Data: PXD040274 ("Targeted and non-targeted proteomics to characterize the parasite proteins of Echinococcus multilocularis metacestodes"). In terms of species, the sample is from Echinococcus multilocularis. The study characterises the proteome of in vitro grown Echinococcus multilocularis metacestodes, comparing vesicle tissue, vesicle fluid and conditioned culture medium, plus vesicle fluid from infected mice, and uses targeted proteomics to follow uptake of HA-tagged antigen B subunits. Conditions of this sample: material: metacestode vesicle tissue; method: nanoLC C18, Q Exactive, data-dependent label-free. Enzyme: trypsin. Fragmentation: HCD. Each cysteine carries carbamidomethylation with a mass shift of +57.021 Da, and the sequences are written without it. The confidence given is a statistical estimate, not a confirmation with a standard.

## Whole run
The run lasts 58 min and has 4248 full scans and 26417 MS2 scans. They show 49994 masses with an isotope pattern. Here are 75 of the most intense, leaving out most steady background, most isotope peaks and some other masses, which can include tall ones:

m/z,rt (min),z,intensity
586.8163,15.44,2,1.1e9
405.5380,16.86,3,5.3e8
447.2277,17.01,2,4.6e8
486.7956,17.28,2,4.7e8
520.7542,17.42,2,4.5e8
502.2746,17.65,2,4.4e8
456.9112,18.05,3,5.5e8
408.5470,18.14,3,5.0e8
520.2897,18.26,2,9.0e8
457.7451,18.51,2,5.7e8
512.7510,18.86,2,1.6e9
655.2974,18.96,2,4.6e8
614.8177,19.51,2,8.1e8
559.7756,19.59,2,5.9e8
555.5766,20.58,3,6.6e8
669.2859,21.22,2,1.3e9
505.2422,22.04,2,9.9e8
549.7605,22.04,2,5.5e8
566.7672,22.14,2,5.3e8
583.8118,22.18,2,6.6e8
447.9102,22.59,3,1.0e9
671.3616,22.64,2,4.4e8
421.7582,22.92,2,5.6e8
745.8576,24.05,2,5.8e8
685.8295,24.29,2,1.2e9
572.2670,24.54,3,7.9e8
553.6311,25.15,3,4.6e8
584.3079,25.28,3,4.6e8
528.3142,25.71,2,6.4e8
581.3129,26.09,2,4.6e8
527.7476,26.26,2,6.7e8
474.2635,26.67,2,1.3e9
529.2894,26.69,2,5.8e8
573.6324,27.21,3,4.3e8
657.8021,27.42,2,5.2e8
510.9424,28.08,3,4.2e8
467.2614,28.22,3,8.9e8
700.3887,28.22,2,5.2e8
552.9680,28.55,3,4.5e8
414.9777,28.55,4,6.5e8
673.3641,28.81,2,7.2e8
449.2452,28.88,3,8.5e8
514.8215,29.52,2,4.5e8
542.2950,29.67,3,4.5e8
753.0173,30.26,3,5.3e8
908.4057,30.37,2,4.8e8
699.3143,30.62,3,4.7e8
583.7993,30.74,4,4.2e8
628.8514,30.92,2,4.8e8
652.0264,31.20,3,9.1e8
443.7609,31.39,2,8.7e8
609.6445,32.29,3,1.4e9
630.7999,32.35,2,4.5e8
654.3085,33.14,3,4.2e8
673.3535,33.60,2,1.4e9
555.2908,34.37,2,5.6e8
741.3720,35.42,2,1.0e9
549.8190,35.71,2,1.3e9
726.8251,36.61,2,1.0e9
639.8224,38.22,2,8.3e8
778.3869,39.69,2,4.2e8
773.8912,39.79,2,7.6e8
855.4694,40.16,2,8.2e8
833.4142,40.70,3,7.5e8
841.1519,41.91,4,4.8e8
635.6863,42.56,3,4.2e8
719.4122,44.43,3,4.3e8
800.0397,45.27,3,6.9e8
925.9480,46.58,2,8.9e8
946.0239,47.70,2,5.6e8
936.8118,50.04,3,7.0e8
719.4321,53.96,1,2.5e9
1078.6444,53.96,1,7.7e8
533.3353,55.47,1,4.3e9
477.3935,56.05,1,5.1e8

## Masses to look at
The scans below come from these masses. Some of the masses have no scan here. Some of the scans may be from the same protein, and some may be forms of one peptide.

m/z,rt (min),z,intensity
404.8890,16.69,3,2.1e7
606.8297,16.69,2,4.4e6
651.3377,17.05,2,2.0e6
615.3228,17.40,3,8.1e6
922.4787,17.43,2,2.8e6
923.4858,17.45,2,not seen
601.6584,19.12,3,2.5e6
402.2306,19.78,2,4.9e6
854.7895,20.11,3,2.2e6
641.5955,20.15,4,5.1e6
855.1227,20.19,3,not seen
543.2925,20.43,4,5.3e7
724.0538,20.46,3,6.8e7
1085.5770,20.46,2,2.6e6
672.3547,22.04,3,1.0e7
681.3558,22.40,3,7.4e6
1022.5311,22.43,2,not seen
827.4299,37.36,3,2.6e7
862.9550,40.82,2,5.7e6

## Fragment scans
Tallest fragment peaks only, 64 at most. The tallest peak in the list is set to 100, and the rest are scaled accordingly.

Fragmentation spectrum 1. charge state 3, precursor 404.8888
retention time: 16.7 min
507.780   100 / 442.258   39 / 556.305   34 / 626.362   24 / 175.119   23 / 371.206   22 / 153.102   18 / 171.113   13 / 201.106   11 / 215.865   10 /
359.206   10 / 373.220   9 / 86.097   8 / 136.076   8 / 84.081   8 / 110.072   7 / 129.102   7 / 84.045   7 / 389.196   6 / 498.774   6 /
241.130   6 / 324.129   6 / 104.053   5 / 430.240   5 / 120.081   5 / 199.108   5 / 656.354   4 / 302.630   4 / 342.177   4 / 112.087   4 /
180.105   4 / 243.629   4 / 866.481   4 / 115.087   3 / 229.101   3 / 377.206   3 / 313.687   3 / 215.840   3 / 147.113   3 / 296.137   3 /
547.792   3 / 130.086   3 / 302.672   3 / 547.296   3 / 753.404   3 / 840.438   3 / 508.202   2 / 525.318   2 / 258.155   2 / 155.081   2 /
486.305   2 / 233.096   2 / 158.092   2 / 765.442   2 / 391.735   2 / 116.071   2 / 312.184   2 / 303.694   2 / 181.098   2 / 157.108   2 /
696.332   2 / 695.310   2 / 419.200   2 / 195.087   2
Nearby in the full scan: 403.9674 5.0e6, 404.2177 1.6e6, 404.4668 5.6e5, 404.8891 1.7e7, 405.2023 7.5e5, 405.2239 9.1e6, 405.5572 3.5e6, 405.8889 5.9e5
Annotation: 175.119: y1 +R; 359.206: y3 +PS; 180.105: y3(2+); 430.240: y4 +A; 626.362: y6 +PV; 313.687: y6(2+); 391.735: y7(2+) +R; 442.258: y8(2+) +T; 507.780: y9(2+) +M; 556.305: y10(2+) +P; 371.206: y10(3+); 199.108: b2 +TP; 157.108: y1-18; 158.092: y1-17; 342.177: y3-17; 765.442: y7-17; 866.481: y8-17; 498.774: y9-18(2+); 547.296: y10-18(2+); 547.792: y10-17(2+); 181.098: b2-18; 171.113: a2; 201.106: int(PM-28); 229.101: int(PM); 233.096: int(MT); 258.155: int(TR); 389.196: int(MTR); 104.053: Imm-M; 112.087: Imm-R-17
Assignment: TPMTRPVAPSR
Conf.: confident
From: Microtubule associated protein 1S (EmuJ_000346700, A0A068XZZ3)

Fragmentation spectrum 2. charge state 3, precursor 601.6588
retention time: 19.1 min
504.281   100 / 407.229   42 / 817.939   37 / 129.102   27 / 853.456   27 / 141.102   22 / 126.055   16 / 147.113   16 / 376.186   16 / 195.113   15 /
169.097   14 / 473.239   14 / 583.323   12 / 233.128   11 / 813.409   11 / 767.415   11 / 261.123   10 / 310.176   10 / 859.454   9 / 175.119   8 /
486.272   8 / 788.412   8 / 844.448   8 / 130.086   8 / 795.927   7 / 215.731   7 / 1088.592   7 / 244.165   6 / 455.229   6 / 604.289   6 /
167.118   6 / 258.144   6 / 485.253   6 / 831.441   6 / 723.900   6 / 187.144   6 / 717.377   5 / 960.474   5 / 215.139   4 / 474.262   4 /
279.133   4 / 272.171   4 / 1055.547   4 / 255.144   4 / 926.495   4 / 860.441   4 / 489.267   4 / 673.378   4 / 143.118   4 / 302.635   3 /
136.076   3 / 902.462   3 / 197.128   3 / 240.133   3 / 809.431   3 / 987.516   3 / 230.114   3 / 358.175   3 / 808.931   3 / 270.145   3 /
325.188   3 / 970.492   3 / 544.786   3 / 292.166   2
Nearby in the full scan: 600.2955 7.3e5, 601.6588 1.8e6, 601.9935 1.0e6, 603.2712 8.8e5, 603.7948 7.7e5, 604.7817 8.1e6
Annotation: 175.119: y1 +R; 272.171: y2 +P; 474.262: y4 +TT; 1088.592: y10; 673.378: y12(2+) +TR; 723.900: y13(2+) +T; 767.415: y14(2+) +S; 817.939: y15(2+) +T; 853.456: y16(2+) +A; 169.097: b2 +PA; 270.145: b3 +T; 255.144: y2-17; 808.931: y15-18(2+); 809.431: y15-17(2+); 844.448: y16-18(2+); 141.102: a2
Assignment: PATSTTRPTTTTITTPR
Conf.: confident
From: Microtubule associated protein 1S (EmuJ_000346700, A0A068XZZ3)

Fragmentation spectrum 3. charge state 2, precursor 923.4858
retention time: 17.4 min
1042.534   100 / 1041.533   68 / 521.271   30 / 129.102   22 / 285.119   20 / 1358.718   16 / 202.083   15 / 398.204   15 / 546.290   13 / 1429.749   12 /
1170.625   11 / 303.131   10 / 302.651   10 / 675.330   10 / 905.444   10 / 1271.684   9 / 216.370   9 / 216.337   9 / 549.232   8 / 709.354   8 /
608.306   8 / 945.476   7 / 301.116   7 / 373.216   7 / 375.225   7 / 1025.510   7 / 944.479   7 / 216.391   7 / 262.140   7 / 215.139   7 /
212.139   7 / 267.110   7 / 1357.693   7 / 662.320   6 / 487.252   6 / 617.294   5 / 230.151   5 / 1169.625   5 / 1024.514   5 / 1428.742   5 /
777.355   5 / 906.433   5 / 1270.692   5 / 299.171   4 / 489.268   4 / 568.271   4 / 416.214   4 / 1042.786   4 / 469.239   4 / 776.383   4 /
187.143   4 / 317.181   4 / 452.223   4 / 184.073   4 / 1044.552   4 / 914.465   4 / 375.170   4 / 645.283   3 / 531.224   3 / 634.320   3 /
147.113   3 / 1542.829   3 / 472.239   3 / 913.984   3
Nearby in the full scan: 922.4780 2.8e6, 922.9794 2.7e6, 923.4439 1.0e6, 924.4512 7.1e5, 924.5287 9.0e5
Annotation: 373.216: y3 +PTR; 776.383: y7; 944.479: y9 +PA; 1041.533: y10 +P; 521.271: y10(2+); 1169.625: y11 +K; 1357.693: y13 +ST; 1428.742: y14 +A; 202.083: b2 +NS; 303.131: b3 +T; 416.214: b4 +L; 487.252: b5 +A; 675.330: b7 +ST; 1024.514: y10-17; 184.073: b2-18; 285.119: b3-18; 398.204: b4-18; 469.239: b5-18; 299.171: int(STK-18); 317.181: int(STK); 568.271: int(PPASQS); 945.476: y9 isotope; 1025.510: y10-17 isotope; 1042.534: y10 isotope; 1170.625: y11 isotope; 1429.749: y14 isotope
Assignment: NSTLASTKPPASQSTPTR isolated at M+2
Conf.: confident
From: Microtubule associated protein 1S (EmuJ_000346700, A0A068XZZ3)

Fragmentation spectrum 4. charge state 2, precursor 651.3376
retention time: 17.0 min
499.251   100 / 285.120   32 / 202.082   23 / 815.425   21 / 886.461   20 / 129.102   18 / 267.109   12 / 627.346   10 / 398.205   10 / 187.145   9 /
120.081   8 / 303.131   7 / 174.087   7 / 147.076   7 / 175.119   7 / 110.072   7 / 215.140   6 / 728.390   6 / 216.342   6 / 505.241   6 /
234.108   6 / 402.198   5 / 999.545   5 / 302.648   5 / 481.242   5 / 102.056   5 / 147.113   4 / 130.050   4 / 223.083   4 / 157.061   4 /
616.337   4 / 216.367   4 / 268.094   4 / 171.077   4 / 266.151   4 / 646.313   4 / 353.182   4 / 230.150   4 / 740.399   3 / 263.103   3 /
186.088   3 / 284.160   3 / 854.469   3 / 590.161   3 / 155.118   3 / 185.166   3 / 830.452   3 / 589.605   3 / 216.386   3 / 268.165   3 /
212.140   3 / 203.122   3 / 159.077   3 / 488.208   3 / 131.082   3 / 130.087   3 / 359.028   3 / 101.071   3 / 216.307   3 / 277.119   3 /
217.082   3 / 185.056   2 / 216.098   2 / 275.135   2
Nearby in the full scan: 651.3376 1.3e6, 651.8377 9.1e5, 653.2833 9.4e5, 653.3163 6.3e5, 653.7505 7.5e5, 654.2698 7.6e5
Annotation: 147.076: y1 +Q; 234.108: y2 +S; 402.198: y4 +PA; 499.251: y5 +P; 627.346: y6 +K; 728.390: y7 +T; 815.425: y8 +S; 886.461: y9 +A; 999.545: y10 +L; 202.082: b2 +NS; 303.131: b3 +T; 130.050: y1-17; 216.098: y2-18; 217.082: y2-17; 481.242: y5-18; 185.056: b2-17; 285.120: b3-18; 398.205: b4-18; 174.087: a2; 275.135: a3; 131.082: int(AS-28); 159.077: int(AS); 187.145: int(TL-28); 212.140: int(TK-18); 215.140: int(TL); 230.150: int(TK); 266.151: int(PPA); 353.182: int(PPAS); 101.071: Imm-Q
Assignment: NSTLASTKPPASQ
Conf.: confident
From: Microtubule associated protein 1S (EmuJ_000346700, A0A068XZZ3)

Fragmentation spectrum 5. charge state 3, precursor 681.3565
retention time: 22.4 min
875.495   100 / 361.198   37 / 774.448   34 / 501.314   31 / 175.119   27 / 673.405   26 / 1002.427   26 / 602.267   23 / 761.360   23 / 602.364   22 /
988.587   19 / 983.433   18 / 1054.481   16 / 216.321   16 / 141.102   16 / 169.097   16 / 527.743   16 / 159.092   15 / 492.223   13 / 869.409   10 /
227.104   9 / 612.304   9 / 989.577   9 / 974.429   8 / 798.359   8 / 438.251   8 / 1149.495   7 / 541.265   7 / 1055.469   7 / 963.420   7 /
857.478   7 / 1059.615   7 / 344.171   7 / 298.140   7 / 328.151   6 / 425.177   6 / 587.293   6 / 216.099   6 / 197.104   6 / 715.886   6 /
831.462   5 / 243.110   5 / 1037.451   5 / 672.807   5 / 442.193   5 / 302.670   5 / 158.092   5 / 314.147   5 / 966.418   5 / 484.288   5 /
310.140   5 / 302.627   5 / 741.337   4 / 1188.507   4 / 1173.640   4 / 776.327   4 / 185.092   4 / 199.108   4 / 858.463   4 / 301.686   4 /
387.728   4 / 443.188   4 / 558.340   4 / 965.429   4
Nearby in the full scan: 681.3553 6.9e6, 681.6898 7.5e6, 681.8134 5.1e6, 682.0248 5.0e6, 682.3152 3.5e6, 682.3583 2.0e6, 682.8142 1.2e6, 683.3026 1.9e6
Annotation: 175.119: y1 +R; 501.314: y4 +PTK; 602.364: y5 +T; 301.686: y5(2+); 673.405: y6 +A; 774.448: y7 +T; 387.728: y7(2+); 875.495: y8 +T; 438.251: y8(2+); 988.587: y9 +I; 1059.615: y10 +A; 715.886: y14(2+); 169.097: b2 +AP; 298.140: b3 +E; 612.304: b6 +TNV; 741.337: b7 +E; 798.359: b8 +G; 869.409: b9 +A; 983.433: b10 +N; 1054.481: b11 +A; 158.092: y1-17; 484.288: y4-17; 857.478: y8-18; 858.463: y8-17; 965.429: b10-18; 966.418: b10-17; 1037.451: b11-17; 141.102: a2; 199.108: int(TP); 216.099: int(TN); 227.104: int(PE); 243.110: int(GAN); 310.140: int(PET-18); 314.147: int(GANA); 328.151: int(PET); 442.193: int(PETN); 541.265: int(PETNV)
Assignment: APETNVEGANAITTATPTKR
Conf.: confident
From: Microtubule associated protein 1S (EmuJ_000346700, A0A068XZZ3)
Likely co-fragmented peptide: GRWSDSSPEWR (2+), giving 361.198: y2; 587.293: y4; 602.267: b5; 761.360: y6; 963.420: y8; 1002.427: b9; 1149.495: y9; 1188.507: b10

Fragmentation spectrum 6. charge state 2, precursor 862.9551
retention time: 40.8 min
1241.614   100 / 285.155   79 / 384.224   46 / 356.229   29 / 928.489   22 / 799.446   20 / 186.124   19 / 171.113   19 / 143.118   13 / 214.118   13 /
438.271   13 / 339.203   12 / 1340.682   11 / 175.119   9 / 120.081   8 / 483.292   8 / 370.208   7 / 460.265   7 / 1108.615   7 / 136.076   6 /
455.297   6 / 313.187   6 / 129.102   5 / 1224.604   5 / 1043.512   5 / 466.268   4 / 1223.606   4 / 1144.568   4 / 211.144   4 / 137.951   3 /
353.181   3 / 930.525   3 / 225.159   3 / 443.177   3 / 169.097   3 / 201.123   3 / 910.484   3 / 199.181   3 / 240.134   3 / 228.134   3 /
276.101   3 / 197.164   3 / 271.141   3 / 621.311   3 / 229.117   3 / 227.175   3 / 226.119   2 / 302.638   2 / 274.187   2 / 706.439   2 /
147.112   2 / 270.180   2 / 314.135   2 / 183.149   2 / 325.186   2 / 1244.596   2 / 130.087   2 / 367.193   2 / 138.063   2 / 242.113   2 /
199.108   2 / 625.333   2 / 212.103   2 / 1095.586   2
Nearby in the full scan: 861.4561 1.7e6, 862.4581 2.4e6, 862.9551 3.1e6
Annotation: 175.119: y1 +R; 274.187: y2 +V; 460.265: y3 +W; 799.446: y6 +PLE; 928.489: y7 +E; 1043.512: y8 +D; 1144.568: y9 +T; 1241.614: y10 +P; 621.311: y10(2+); 1340.682: y11 +V; 171.113: b2 +GI; 285.155: b3 +N; 384.224: b4 +V; 483.292: b5 +V; 910.484: y7-18; 1223.606: y10-18; 367.193: b4-17; 466.268: b5-17; 143.118: a2; 356.229: a4; 455.297: a5; 183.149: int(PL-28); 186.124: int(NV-28); 199.108: int(PT); 211.144: int(PL); 214.118: int(NV); 228.134: int(IN); 313.187: int(NVV); 314.135: int(PTD); 443.177: int(PTDE); 625.333: int(PLEWV); 1224.604: y10-18 isotope
Assignment: GINVVPTDEPLEWVR isolated at M+1
Conf.: confident
From: Microtubule associated protein 1S (EmuJ_000346700, A0A068XZZ3)

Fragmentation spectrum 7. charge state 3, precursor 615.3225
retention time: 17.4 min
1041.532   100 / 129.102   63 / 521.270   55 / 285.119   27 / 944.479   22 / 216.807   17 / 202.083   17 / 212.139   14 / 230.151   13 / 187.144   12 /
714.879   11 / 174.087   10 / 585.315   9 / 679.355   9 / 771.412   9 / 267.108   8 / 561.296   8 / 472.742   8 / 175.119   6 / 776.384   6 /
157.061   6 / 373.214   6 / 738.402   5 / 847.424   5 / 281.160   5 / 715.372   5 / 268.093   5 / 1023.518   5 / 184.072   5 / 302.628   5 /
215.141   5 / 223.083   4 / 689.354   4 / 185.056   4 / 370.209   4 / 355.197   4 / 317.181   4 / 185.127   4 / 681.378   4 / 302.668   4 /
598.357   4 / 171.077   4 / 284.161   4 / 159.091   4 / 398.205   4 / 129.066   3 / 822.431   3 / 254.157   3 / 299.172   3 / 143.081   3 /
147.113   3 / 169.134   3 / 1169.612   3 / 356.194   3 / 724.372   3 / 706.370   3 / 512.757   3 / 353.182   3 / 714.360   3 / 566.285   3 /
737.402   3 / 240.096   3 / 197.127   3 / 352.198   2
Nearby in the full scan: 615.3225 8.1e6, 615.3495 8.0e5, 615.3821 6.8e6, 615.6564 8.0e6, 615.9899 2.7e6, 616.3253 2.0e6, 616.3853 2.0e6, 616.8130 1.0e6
Relative to scan 4, this peptide measures about 542.29 Da heavier. Recurring here: that scan's b2. Shifted by that mass: that scan's y1 to 689.354 (y6 here), y2 to 776.384 (y7 here), y4 to 944.479 (y9 here), y5 to 1041.532 (y10 here), y6 to 1169.612 (y11 here).
Annotation: 175.119: y1 +R; 373.214: y3 +PT; 561.296: y5 +ST; 689.354: y6 +Q; 776.384: y7 +S; 847.424: y8 +A; 944.479: y9 +P; 472.742: y9(2+); 1041.532: y10 +P; 521.270: y10(2+); 1169.612: y11 +K; 585.315: y11(2+); 679.355: y13(2+) +ST; 714.879: y14(2+) +A; 771.412: y15(2+) +L; 202.083: b2 +NS; 356.194: y3-17; 1023.518: y10-18; 512.757: y10-17(2+); 706.370: y14-17(2+); 184.072: b2-18; 185.056: b2-17; 285.119: b3-18; 398.205: b4-18; 174.087: a2; 185.127: int(LA); 187.144: int(TL-28); 197.127: int(TL-18); 212.139: int(TK-18); 215.141: int(TL); 230.151: int(TK); 299.172: int(STK-18); 317.181: int(STK); 353.182: int(PPAS)
Assignment: NSTLASTKPPASQSTPTR
Conf.: confident
From: Microtubule associated protein 1S (EmuJ_000346700, A0A068XZZ3)

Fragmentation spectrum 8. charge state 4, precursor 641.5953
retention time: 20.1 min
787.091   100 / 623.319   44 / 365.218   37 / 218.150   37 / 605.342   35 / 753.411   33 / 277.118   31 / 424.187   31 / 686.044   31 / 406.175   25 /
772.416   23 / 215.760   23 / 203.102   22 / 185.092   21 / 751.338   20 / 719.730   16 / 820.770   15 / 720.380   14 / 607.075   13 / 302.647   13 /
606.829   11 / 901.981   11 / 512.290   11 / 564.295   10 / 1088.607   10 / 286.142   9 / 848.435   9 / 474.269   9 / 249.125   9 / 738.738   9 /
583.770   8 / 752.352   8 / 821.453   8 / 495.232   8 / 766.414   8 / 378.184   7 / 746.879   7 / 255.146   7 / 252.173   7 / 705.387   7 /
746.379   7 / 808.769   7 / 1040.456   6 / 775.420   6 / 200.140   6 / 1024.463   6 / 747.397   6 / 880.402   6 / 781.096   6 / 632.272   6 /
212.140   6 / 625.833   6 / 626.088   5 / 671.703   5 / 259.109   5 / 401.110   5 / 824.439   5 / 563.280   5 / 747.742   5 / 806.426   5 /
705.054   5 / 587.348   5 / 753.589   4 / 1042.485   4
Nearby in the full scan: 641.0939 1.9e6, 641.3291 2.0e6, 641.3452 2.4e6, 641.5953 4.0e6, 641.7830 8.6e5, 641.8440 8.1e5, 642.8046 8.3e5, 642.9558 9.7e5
Annotation: 474.269: y4; 587.348: y5 +I; 1088.607: y10; 901.981: y17(2+); 686.044: y19(3+) +PR; 719.730: y20(3+) +T; 753.411: y21(3+) +T; 787.091: y22(3+) +T; 820.770: y23(3+) +T; 203.102: b2 +TT; 255.146: y2-17; 772.416: y7-17; 185.092: b2-18; 286.142: b3-18
Assignment: TTTTTPRPATSTTRPTTTTITTPR isolated at M+2
Conf.: probable
From: Microtubule associated protein 1S (EmuJ_000346700, A0A068XZZ3)

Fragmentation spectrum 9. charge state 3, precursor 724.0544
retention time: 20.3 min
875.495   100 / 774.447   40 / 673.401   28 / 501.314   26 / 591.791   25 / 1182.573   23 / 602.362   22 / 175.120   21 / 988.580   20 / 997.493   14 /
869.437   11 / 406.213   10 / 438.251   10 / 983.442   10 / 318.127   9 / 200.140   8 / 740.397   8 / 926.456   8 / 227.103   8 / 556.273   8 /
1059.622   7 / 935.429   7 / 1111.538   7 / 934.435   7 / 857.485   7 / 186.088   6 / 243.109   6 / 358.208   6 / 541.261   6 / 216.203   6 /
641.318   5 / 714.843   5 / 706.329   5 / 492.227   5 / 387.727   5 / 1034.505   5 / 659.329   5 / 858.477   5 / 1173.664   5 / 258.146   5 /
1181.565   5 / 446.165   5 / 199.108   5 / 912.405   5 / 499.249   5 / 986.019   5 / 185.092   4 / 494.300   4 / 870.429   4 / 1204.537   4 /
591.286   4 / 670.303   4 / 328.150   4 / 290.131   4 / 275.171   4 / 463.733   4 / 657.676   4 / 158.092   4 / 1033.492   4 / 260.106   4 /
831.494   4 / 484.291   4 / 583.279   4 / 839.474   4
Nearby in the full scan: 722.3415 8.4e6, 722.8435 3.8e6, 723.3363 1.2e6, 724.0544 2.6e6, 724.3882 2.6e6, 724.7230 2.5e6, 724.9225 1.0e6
Compared with scan 5, the neutral mass is about 128.09 Da heavier. Recurring here: scan 5's y5, y6, y7, y7(2+), y8, y8(2+), y9 and y10. Moved by the same mass: scan 5's b6 to 740.397 (b7 here), b7 to 869.437 (b8 here), b8 to 926.456 (b9 here), b9 to 997.493 (b10 here), b10 to 1111.538 (b11 here).
Annotation: 175.120: y1 +R; 501.314: y4 +PTK; 602.362: y5 +T; 673.401: y6 +A; 774.447: y7 +T; 387.727: y7(2+); 875.495: y8 +T; 438.251: y8(2+); 988.580: y9 +I; 1059.622: y10 +A; 1173.664: y11 +N; 986.019: y19(2+); 657.676: y19(3+); 200.140: b2 +KA; 740.397: b7; 869.437: b8 +E; 926.456: b9 +G; 463.733: b9(2+); 997.493: b10 +A; 499.249: b10(2+); 1111.538: b11 +N; 556.273: b11(2+); 1182.573: b12 +A; 591.791: b12(2+); 158.092: y1-17; 484.291: y4-17; 857.485: y8-18; 858.477: y8-17; 583.279: b12-17(2+); 186.088: int(AN); 199.108: int(TP); 227.103: int(PE); 243.109: int(GAN); 328.150: int(PET); 541.261: int(PETNV); 670.303: int(PETNVE)
Assignment: KAPETNVEGANAITTATPTKR
Conf.: confident
From: Microtubule associated protein 1S (EmuJ_000346700, A0A068XZZ3)

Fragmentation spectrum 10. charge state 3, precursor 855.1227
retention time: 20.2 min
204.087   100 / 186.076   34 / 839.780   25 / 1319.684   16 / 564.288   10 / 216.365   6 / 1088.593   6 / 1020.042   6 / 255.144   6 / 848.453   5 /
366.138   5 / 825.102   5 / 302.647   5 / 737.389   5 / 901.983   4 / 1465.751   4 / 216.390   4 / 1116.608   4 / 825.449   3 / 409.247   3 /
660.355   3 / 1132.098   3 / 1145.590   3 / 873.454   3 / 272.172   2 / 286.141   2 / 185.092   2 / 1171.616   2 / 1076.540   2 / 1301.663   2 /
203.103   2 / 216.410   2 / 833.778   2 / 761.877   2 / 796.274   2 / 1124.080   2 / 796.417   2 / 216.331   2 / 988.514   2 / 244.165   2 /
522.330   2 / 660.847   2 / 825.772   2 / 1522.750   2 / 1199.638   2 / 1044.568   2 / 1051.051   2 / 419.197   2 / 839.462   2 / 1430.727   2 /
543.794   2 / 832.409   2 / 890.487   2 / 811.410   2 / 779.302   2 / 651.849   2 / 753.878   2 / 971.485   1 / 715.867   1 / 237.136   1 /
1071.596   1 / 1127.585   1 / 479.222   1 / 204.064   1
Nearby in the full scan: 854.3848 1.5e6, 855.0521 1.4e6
Annotation: 272.172: y2 +PR; 890.487: y8; 1088.593: y10 +PT; 901.983: y17(2+); 203.103: b2 +TT; 737.389: b14(2+); 1044.568: b20(2+); 1145.590: b22(2+) +TT; 255.144: y2-17; 873.454: y8-17; 1020.042: y19-17(2+); 1171.616: y22-17(2+); 185.092: b2-18; 286.141: b3-18; 848.453: precursor-18(3+)
Assignment: TTTTTPRPATSTTRPTTTTITTPR isolated at M+2
Conf.: probable
From: Microtubule associated protein 1S (EmuJ_000346700, A0A068XZZ3)

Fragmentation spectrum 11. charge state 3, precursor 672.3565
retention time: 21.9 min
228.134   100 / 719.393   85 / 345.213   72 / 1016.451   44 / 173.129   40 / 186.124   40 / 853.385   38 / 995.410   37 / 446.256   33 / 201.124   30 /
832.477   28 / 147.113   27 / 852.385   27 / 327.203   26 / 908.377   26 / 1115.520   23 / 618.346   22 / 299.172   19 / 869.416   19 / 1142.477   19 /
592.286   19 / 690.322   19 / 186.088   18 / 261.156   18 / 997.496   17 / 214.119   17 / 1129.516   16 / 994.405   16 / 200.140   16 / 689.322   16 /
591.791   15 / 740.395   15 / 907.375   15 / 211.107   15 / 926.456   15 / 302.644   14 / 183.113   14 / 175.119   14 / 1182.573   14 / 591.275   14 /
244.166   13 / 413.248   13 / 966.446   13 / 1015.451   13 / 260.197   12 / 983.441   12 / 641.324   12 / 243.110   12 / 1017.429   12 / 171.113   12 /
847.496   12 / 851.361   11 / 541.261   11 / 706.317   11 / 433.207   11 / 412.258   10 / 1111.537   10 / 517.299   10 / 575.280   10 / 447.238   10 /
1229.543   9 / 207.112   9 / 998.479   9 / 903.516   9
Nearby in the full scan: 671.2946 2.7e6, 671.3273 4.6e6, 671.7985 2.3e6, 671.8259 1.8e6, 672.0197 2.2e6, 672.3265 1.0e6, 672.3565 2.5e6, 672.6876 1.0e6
Annotation: 147.113: y1 +K; 345.213: y3 +PT; 517.299: y5 +AT; 618.346: y6 +T; 719.393: y7 +T; 832.477: y8 +I; 903.516: y9 +A; 200.140: b2 +KA; 641.324: b6; 740.395: b7 +V; 926.456: b9 +EG; 997.496: b10 +A; 1111.537: b11 +N; 1182.573: b12 +A; 591.791: b12(2+); 327.203: y3-18; 183.113: b2-17; 243.110: int(GAN); 299.172: int(NAI); 541.261: int(PETNV)
Assignment: KAPETNVEGANAITTATPTK isolated at M+1
Conf.: confident
From: Microtubule associated protein 1S (EmuJ_000346700, A0A068XZZ3)

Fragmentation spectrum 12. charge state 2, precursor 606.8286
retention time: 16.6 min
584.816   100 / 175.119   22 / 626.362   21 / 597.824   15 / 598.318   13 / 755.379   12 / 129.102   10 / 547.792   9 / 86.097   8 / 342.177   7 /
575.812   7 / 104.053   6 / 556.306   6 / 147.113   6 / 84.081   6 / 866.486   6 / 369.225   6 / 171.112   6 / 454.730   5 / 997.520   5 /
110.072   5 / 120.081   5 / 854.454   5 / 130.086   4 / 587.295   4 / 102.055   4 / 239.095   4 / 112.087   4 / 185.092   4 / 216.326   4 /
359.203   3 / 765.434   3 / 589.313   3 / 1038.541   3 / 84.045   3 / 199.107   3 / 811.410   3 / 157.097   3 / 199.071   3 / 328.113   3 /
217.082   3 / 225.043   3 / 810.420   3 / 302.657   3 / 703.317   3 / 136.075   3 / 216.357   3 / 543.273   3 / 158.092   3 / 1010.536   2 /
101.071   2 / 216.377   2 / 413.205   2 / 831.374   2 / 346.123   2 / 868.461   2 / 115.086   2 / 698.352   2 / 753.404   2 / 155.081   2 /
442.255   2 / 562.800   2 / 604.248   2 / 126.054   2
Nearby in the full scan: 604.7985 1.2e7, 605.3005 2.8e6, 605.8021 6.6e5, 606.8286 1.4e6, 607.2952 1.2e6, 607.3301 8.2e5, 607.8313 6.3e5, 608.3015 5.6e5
Same neutral mass as scan 1, at another charge and at about the same time. Recurring here: scan 1's b2, y1, y3, y6, y8(2+) and y10(2+).
Annotation: 175.119: y1 +R; 359.203: y3 +PS; 626.362: y6 +PVA; 442.255: y8(2+) +TR; 556.306: y10(2+) +PM; 199.107: b2 +TP; 587.295: b5 +MTR; 854.454: b8 +PVA; 1038.541: b10 +PS; 158.092: y1-17; 342.177: y3-17; 765.434: y7-17; 866.486: y8-17; 997.520: y9-17; 547.792: y10-17(2+); 171.112: a2; 597.824: precursor-18(2+); 598.318: precursor-17(2+); 104.053: Imm-M; 112.087: Imm-R-17
Assignment: TPMTRPVAPSR
Conf.: confident
From: Microtubule associated protein 1S (EmuJ_000346700, A0A068XZZ3)

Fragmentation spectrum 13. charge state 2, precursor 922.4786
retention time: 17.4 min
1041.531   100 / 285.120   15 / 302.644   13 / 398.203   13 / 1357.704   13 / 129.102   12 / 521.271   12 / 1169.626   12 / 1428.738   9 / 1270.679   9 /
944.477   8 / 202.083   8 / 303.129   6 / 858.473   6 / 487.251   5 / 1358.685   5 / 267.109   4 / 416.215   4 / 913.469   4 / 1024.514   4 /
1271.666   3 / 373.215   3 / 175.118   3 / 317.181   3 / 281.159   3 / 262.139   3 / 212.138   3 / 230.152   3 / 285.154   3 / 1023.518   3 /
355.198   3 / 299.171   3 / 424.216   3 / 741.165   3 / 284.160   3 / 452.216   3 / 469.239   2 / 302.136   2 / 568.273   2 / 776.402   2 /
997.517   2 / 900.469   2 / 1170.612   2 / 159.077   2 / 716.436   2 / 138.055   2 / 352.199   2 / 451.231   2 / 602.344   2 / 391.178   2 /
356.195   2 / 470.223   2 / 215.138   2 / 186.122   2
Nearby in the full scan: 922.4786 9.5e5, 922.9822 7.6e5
The same neutral mass as scan 7, at another charge and at about the same time. Shared peaks include that scan's b2, y1, y3, y7, y9, y10, y10(2+) and y11.
Annotation: 175.118: y1 +R; 373.215: y3 +PT; 776.402: y7; 944.477: y9 +PA; 1041.531: y10 +P; 521.271: y10(2+); 1169.626: y11 +K; 1270.679: y12 +T; 1357.704: y13 +S; 1428.738: y14 +A; 202.083: b2 +NS; 303.129: b3 +T; 416.215: b4 +L; 487.251: b5 +A; 900.469: b9; 997.517: b10 +P; 356.195: y3-17; 1023.518: y10-18; 1024.514: y10-17; 285.120: b3-18; 398.203: b4-18; 469.239: b5-18; 470.223: b5-17; 913.469: precursor-18(2+); 159.077: int(AS); 212.138: int(TK-18); 215.138: int(TL); 230.152: int(TK); 299.171: int(STK-18); 317.181: int(STK); 568.273: int(PPASQS)
Assignment: NSTLASTKPPASQSTPTR
Conf.: confident
From: Microtubule associated protein 1S (EmuJ_000346700, A0A068XZZ3)

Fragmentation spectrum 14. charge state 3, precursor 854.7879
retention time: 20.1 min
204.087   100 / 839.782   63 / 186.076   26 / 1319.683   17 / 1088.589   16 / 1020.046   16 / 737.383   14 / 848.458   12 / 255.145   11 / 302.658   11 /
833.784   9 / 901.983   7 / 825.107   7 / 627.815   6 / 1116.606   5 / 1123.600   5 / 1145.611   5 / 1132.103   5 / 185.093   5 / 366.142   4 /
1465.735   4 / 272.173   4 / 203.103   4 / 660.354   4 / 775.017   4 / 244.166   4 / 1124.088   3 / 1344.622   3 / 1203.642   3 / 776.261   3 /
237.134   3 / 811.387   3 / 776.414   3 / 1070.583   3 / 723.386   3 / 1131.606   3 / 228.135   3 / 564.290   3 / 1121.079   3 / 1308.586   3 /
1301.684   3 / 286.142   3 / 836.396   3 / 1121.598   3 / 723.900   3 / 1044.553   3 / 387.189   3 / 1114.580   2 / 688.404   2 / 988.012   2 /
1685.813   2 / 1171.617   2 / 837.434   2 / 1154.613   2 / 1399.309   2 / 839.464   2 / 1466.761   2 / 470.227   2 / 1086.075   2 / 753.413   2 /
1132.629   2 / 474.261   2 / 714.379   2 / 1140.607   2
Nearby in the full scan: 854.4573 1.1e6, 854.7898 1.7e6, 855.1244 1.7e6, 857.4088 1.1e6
Annotation: 272.173: y2 +PR; 474.261: y4 +TT; 688.404: y6 +TI; 1088.589: y10; 723.900: y13(2+) +TTR; 901.983: y17(2+); 753.413: y21(3+); 203.103: b2 +TT; 737.383: b14(2+); 988.012: b19(2+); 1044.553: b20(2+) +I; 1145.611: b22(2+) +TT; 255.145: y2-17; 1070.583: y10-18; 1020.046: y19-17(2+); 1121.079: y21-17(2+); 1171.617: y22-17(2+); 185.093: b2-18; 286.142: b3-18; 387.189: b4-18; 1086.075: b21-18(2+); 848.458: precursor-18(3+)
Assignment: TTTTTPRPATSTTRPTTTTITTPR isolated at M+1
Conf.: probable
From: Microtubule associated protein 1S (EmuJ_000346700, A0A068XZZ3)

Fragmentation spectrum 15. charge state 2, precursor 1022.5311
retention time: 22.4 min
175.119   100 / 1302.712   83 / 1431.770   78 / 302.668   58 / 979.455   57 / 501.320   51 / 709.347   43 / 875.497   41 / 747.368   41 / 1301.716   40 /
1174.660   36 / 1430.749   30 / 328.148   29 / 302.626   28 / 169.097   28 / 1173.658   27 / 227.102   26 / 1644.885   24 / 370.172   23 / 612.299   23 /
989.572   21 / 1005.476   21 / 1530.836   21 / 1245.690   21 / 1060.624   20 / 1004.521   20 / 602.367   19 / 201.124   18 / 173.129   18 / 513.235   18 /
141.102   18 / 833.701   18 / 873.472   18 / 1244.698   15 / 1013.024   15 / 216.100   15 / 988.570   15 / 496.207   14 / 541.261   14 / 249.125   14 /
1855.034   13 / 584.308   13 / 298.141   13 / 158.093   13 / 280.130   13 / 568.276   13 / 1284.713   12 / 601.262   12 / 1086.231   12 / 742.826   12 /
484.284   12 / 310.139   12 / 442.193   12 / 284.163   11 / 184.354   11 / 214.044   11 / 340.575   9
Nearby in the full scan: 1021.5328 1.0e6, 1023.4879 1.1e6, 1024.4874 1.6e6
Annotation: 175.119: y1 +R; 501.320: y4 +PTK; 602.367: y5 +T; 875.497: y8 +TTA; 988.570: y9 +I; 1173.658: y11 +NA; 1244.698: y12 +A; 1301.716: y13 +G; 1430.749: y14 +E; 169.097: b2 +AP; 298.141: b3 +E; 513.235: b5 +TN; 612.299: b6 +V; 158.093: y1-17; 484.284: y4-17; 280.130: b3-18; 496.207: b5-17; 141.102: a2; 584.308: a6; 1013.024: precursor-17(2+); 310.139: int(PET-18); 328.148: int(PET); 442.193: int(PETN); 541.261: int(PETNV); 989.572: y9 isotope; 1174.660: y11 isotope; 1245.690: y12 isotope; 1302.712: y13 isotope
Assignment: APETNVEGANAITTATPTKR isolated at M+2
Conf.: confident
From: Microtubule associated protein 1S (EmuJ_000346700, A0A068XZZ3)

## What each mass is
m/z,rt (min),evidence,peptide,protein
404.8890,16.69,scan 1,TPMTRPVAPSR,Microtubule associated protein 1S (A0A068XZZ3)
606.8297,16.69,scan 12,TPMTRPVAPSR,Microtubule associated protein 1S (A0A068XZZ3)
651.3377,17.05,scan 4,NSTLASTKPPASQ,Microtubule associated protein 1S (A0A068XZZ3)
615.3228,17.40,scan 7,NSTLASTKPPASQSTPTR,Microtubule associated protein 1S (A0A068XZZ3)
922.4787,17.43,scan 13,NSTLASTKPPASQSTPTR,Microtubule associated protein 1S (A0A068XZZ3)
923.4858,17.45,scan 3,NSTLASTKPPASQSTPTR isolated at M+2,Microtubule associated protein 1S (A0A068XZZ3)
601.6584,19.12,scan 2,PATSTTRPTTTTITTPR,Microtubule associated protein 1S (A0A068XZZ3)
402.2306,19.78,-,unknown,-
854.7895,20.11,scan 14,TTTTTPRPATSTTRPTTTTITTPR isolated at M+1,Microtubule associated protein 1S (A0A068XZZ3)
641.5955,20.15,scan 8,TTTTTPRPATSTTRPTTTTITTPR isolated at M+2,Microtubule associated protein 1S (A0A068XZZ3)
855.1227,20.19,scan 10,TTTTTPRPATSTTRPTTTTITTPR isolated at M+2,Microtubule associated protein 1S (A0A068XZZ3)
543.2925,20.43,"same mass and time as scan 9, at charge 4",KAPETNVEGANAITTATPTKR,Microtubule associated protein 1S (A0A068XZZ3)
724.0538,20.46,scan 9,KAPETNVEGANAITTATPTKR,Microtubule associated protein 1S (A0A068XZZ3)
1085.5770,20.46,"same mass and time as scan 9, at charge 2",KAPETNVEGANAITTATPTKR,Microtubule associated protein 1S (A0A068XZZ3)
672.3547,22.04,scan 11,KAPETNVEGANAITTATPTK isolated at M+1,Microtubule associated protein 1S (A0A068XZZ3)
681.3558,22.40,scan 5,APETNVEGANAITTATPTKR,Microtubule associated protein 1S (A0A068XZZ3)
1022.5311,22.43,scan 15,APETNVEGANAITTATPTKR isolated at M+2,Microtubule associated protein 1S (A0A068XZZ3)
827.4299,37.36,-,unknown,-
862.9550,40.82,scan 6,GINVVPTDEPLEWVR isolated at M+1,Microtubule associated protein 1S (A0A068XZZ3)

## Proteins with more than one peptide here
- Scans 1, 2, 3, 4, 5, 6, 7, 8, 9, 10, 11, 12, 13, 14 and 15: 9 peptides of Microtubule associated protein 1S (EmuJ_000346700, A0A068XZZ3). These scans cover residues 467-487, 521-538, 544-554, 565-588 and 1854-1868 of its 1946 residues.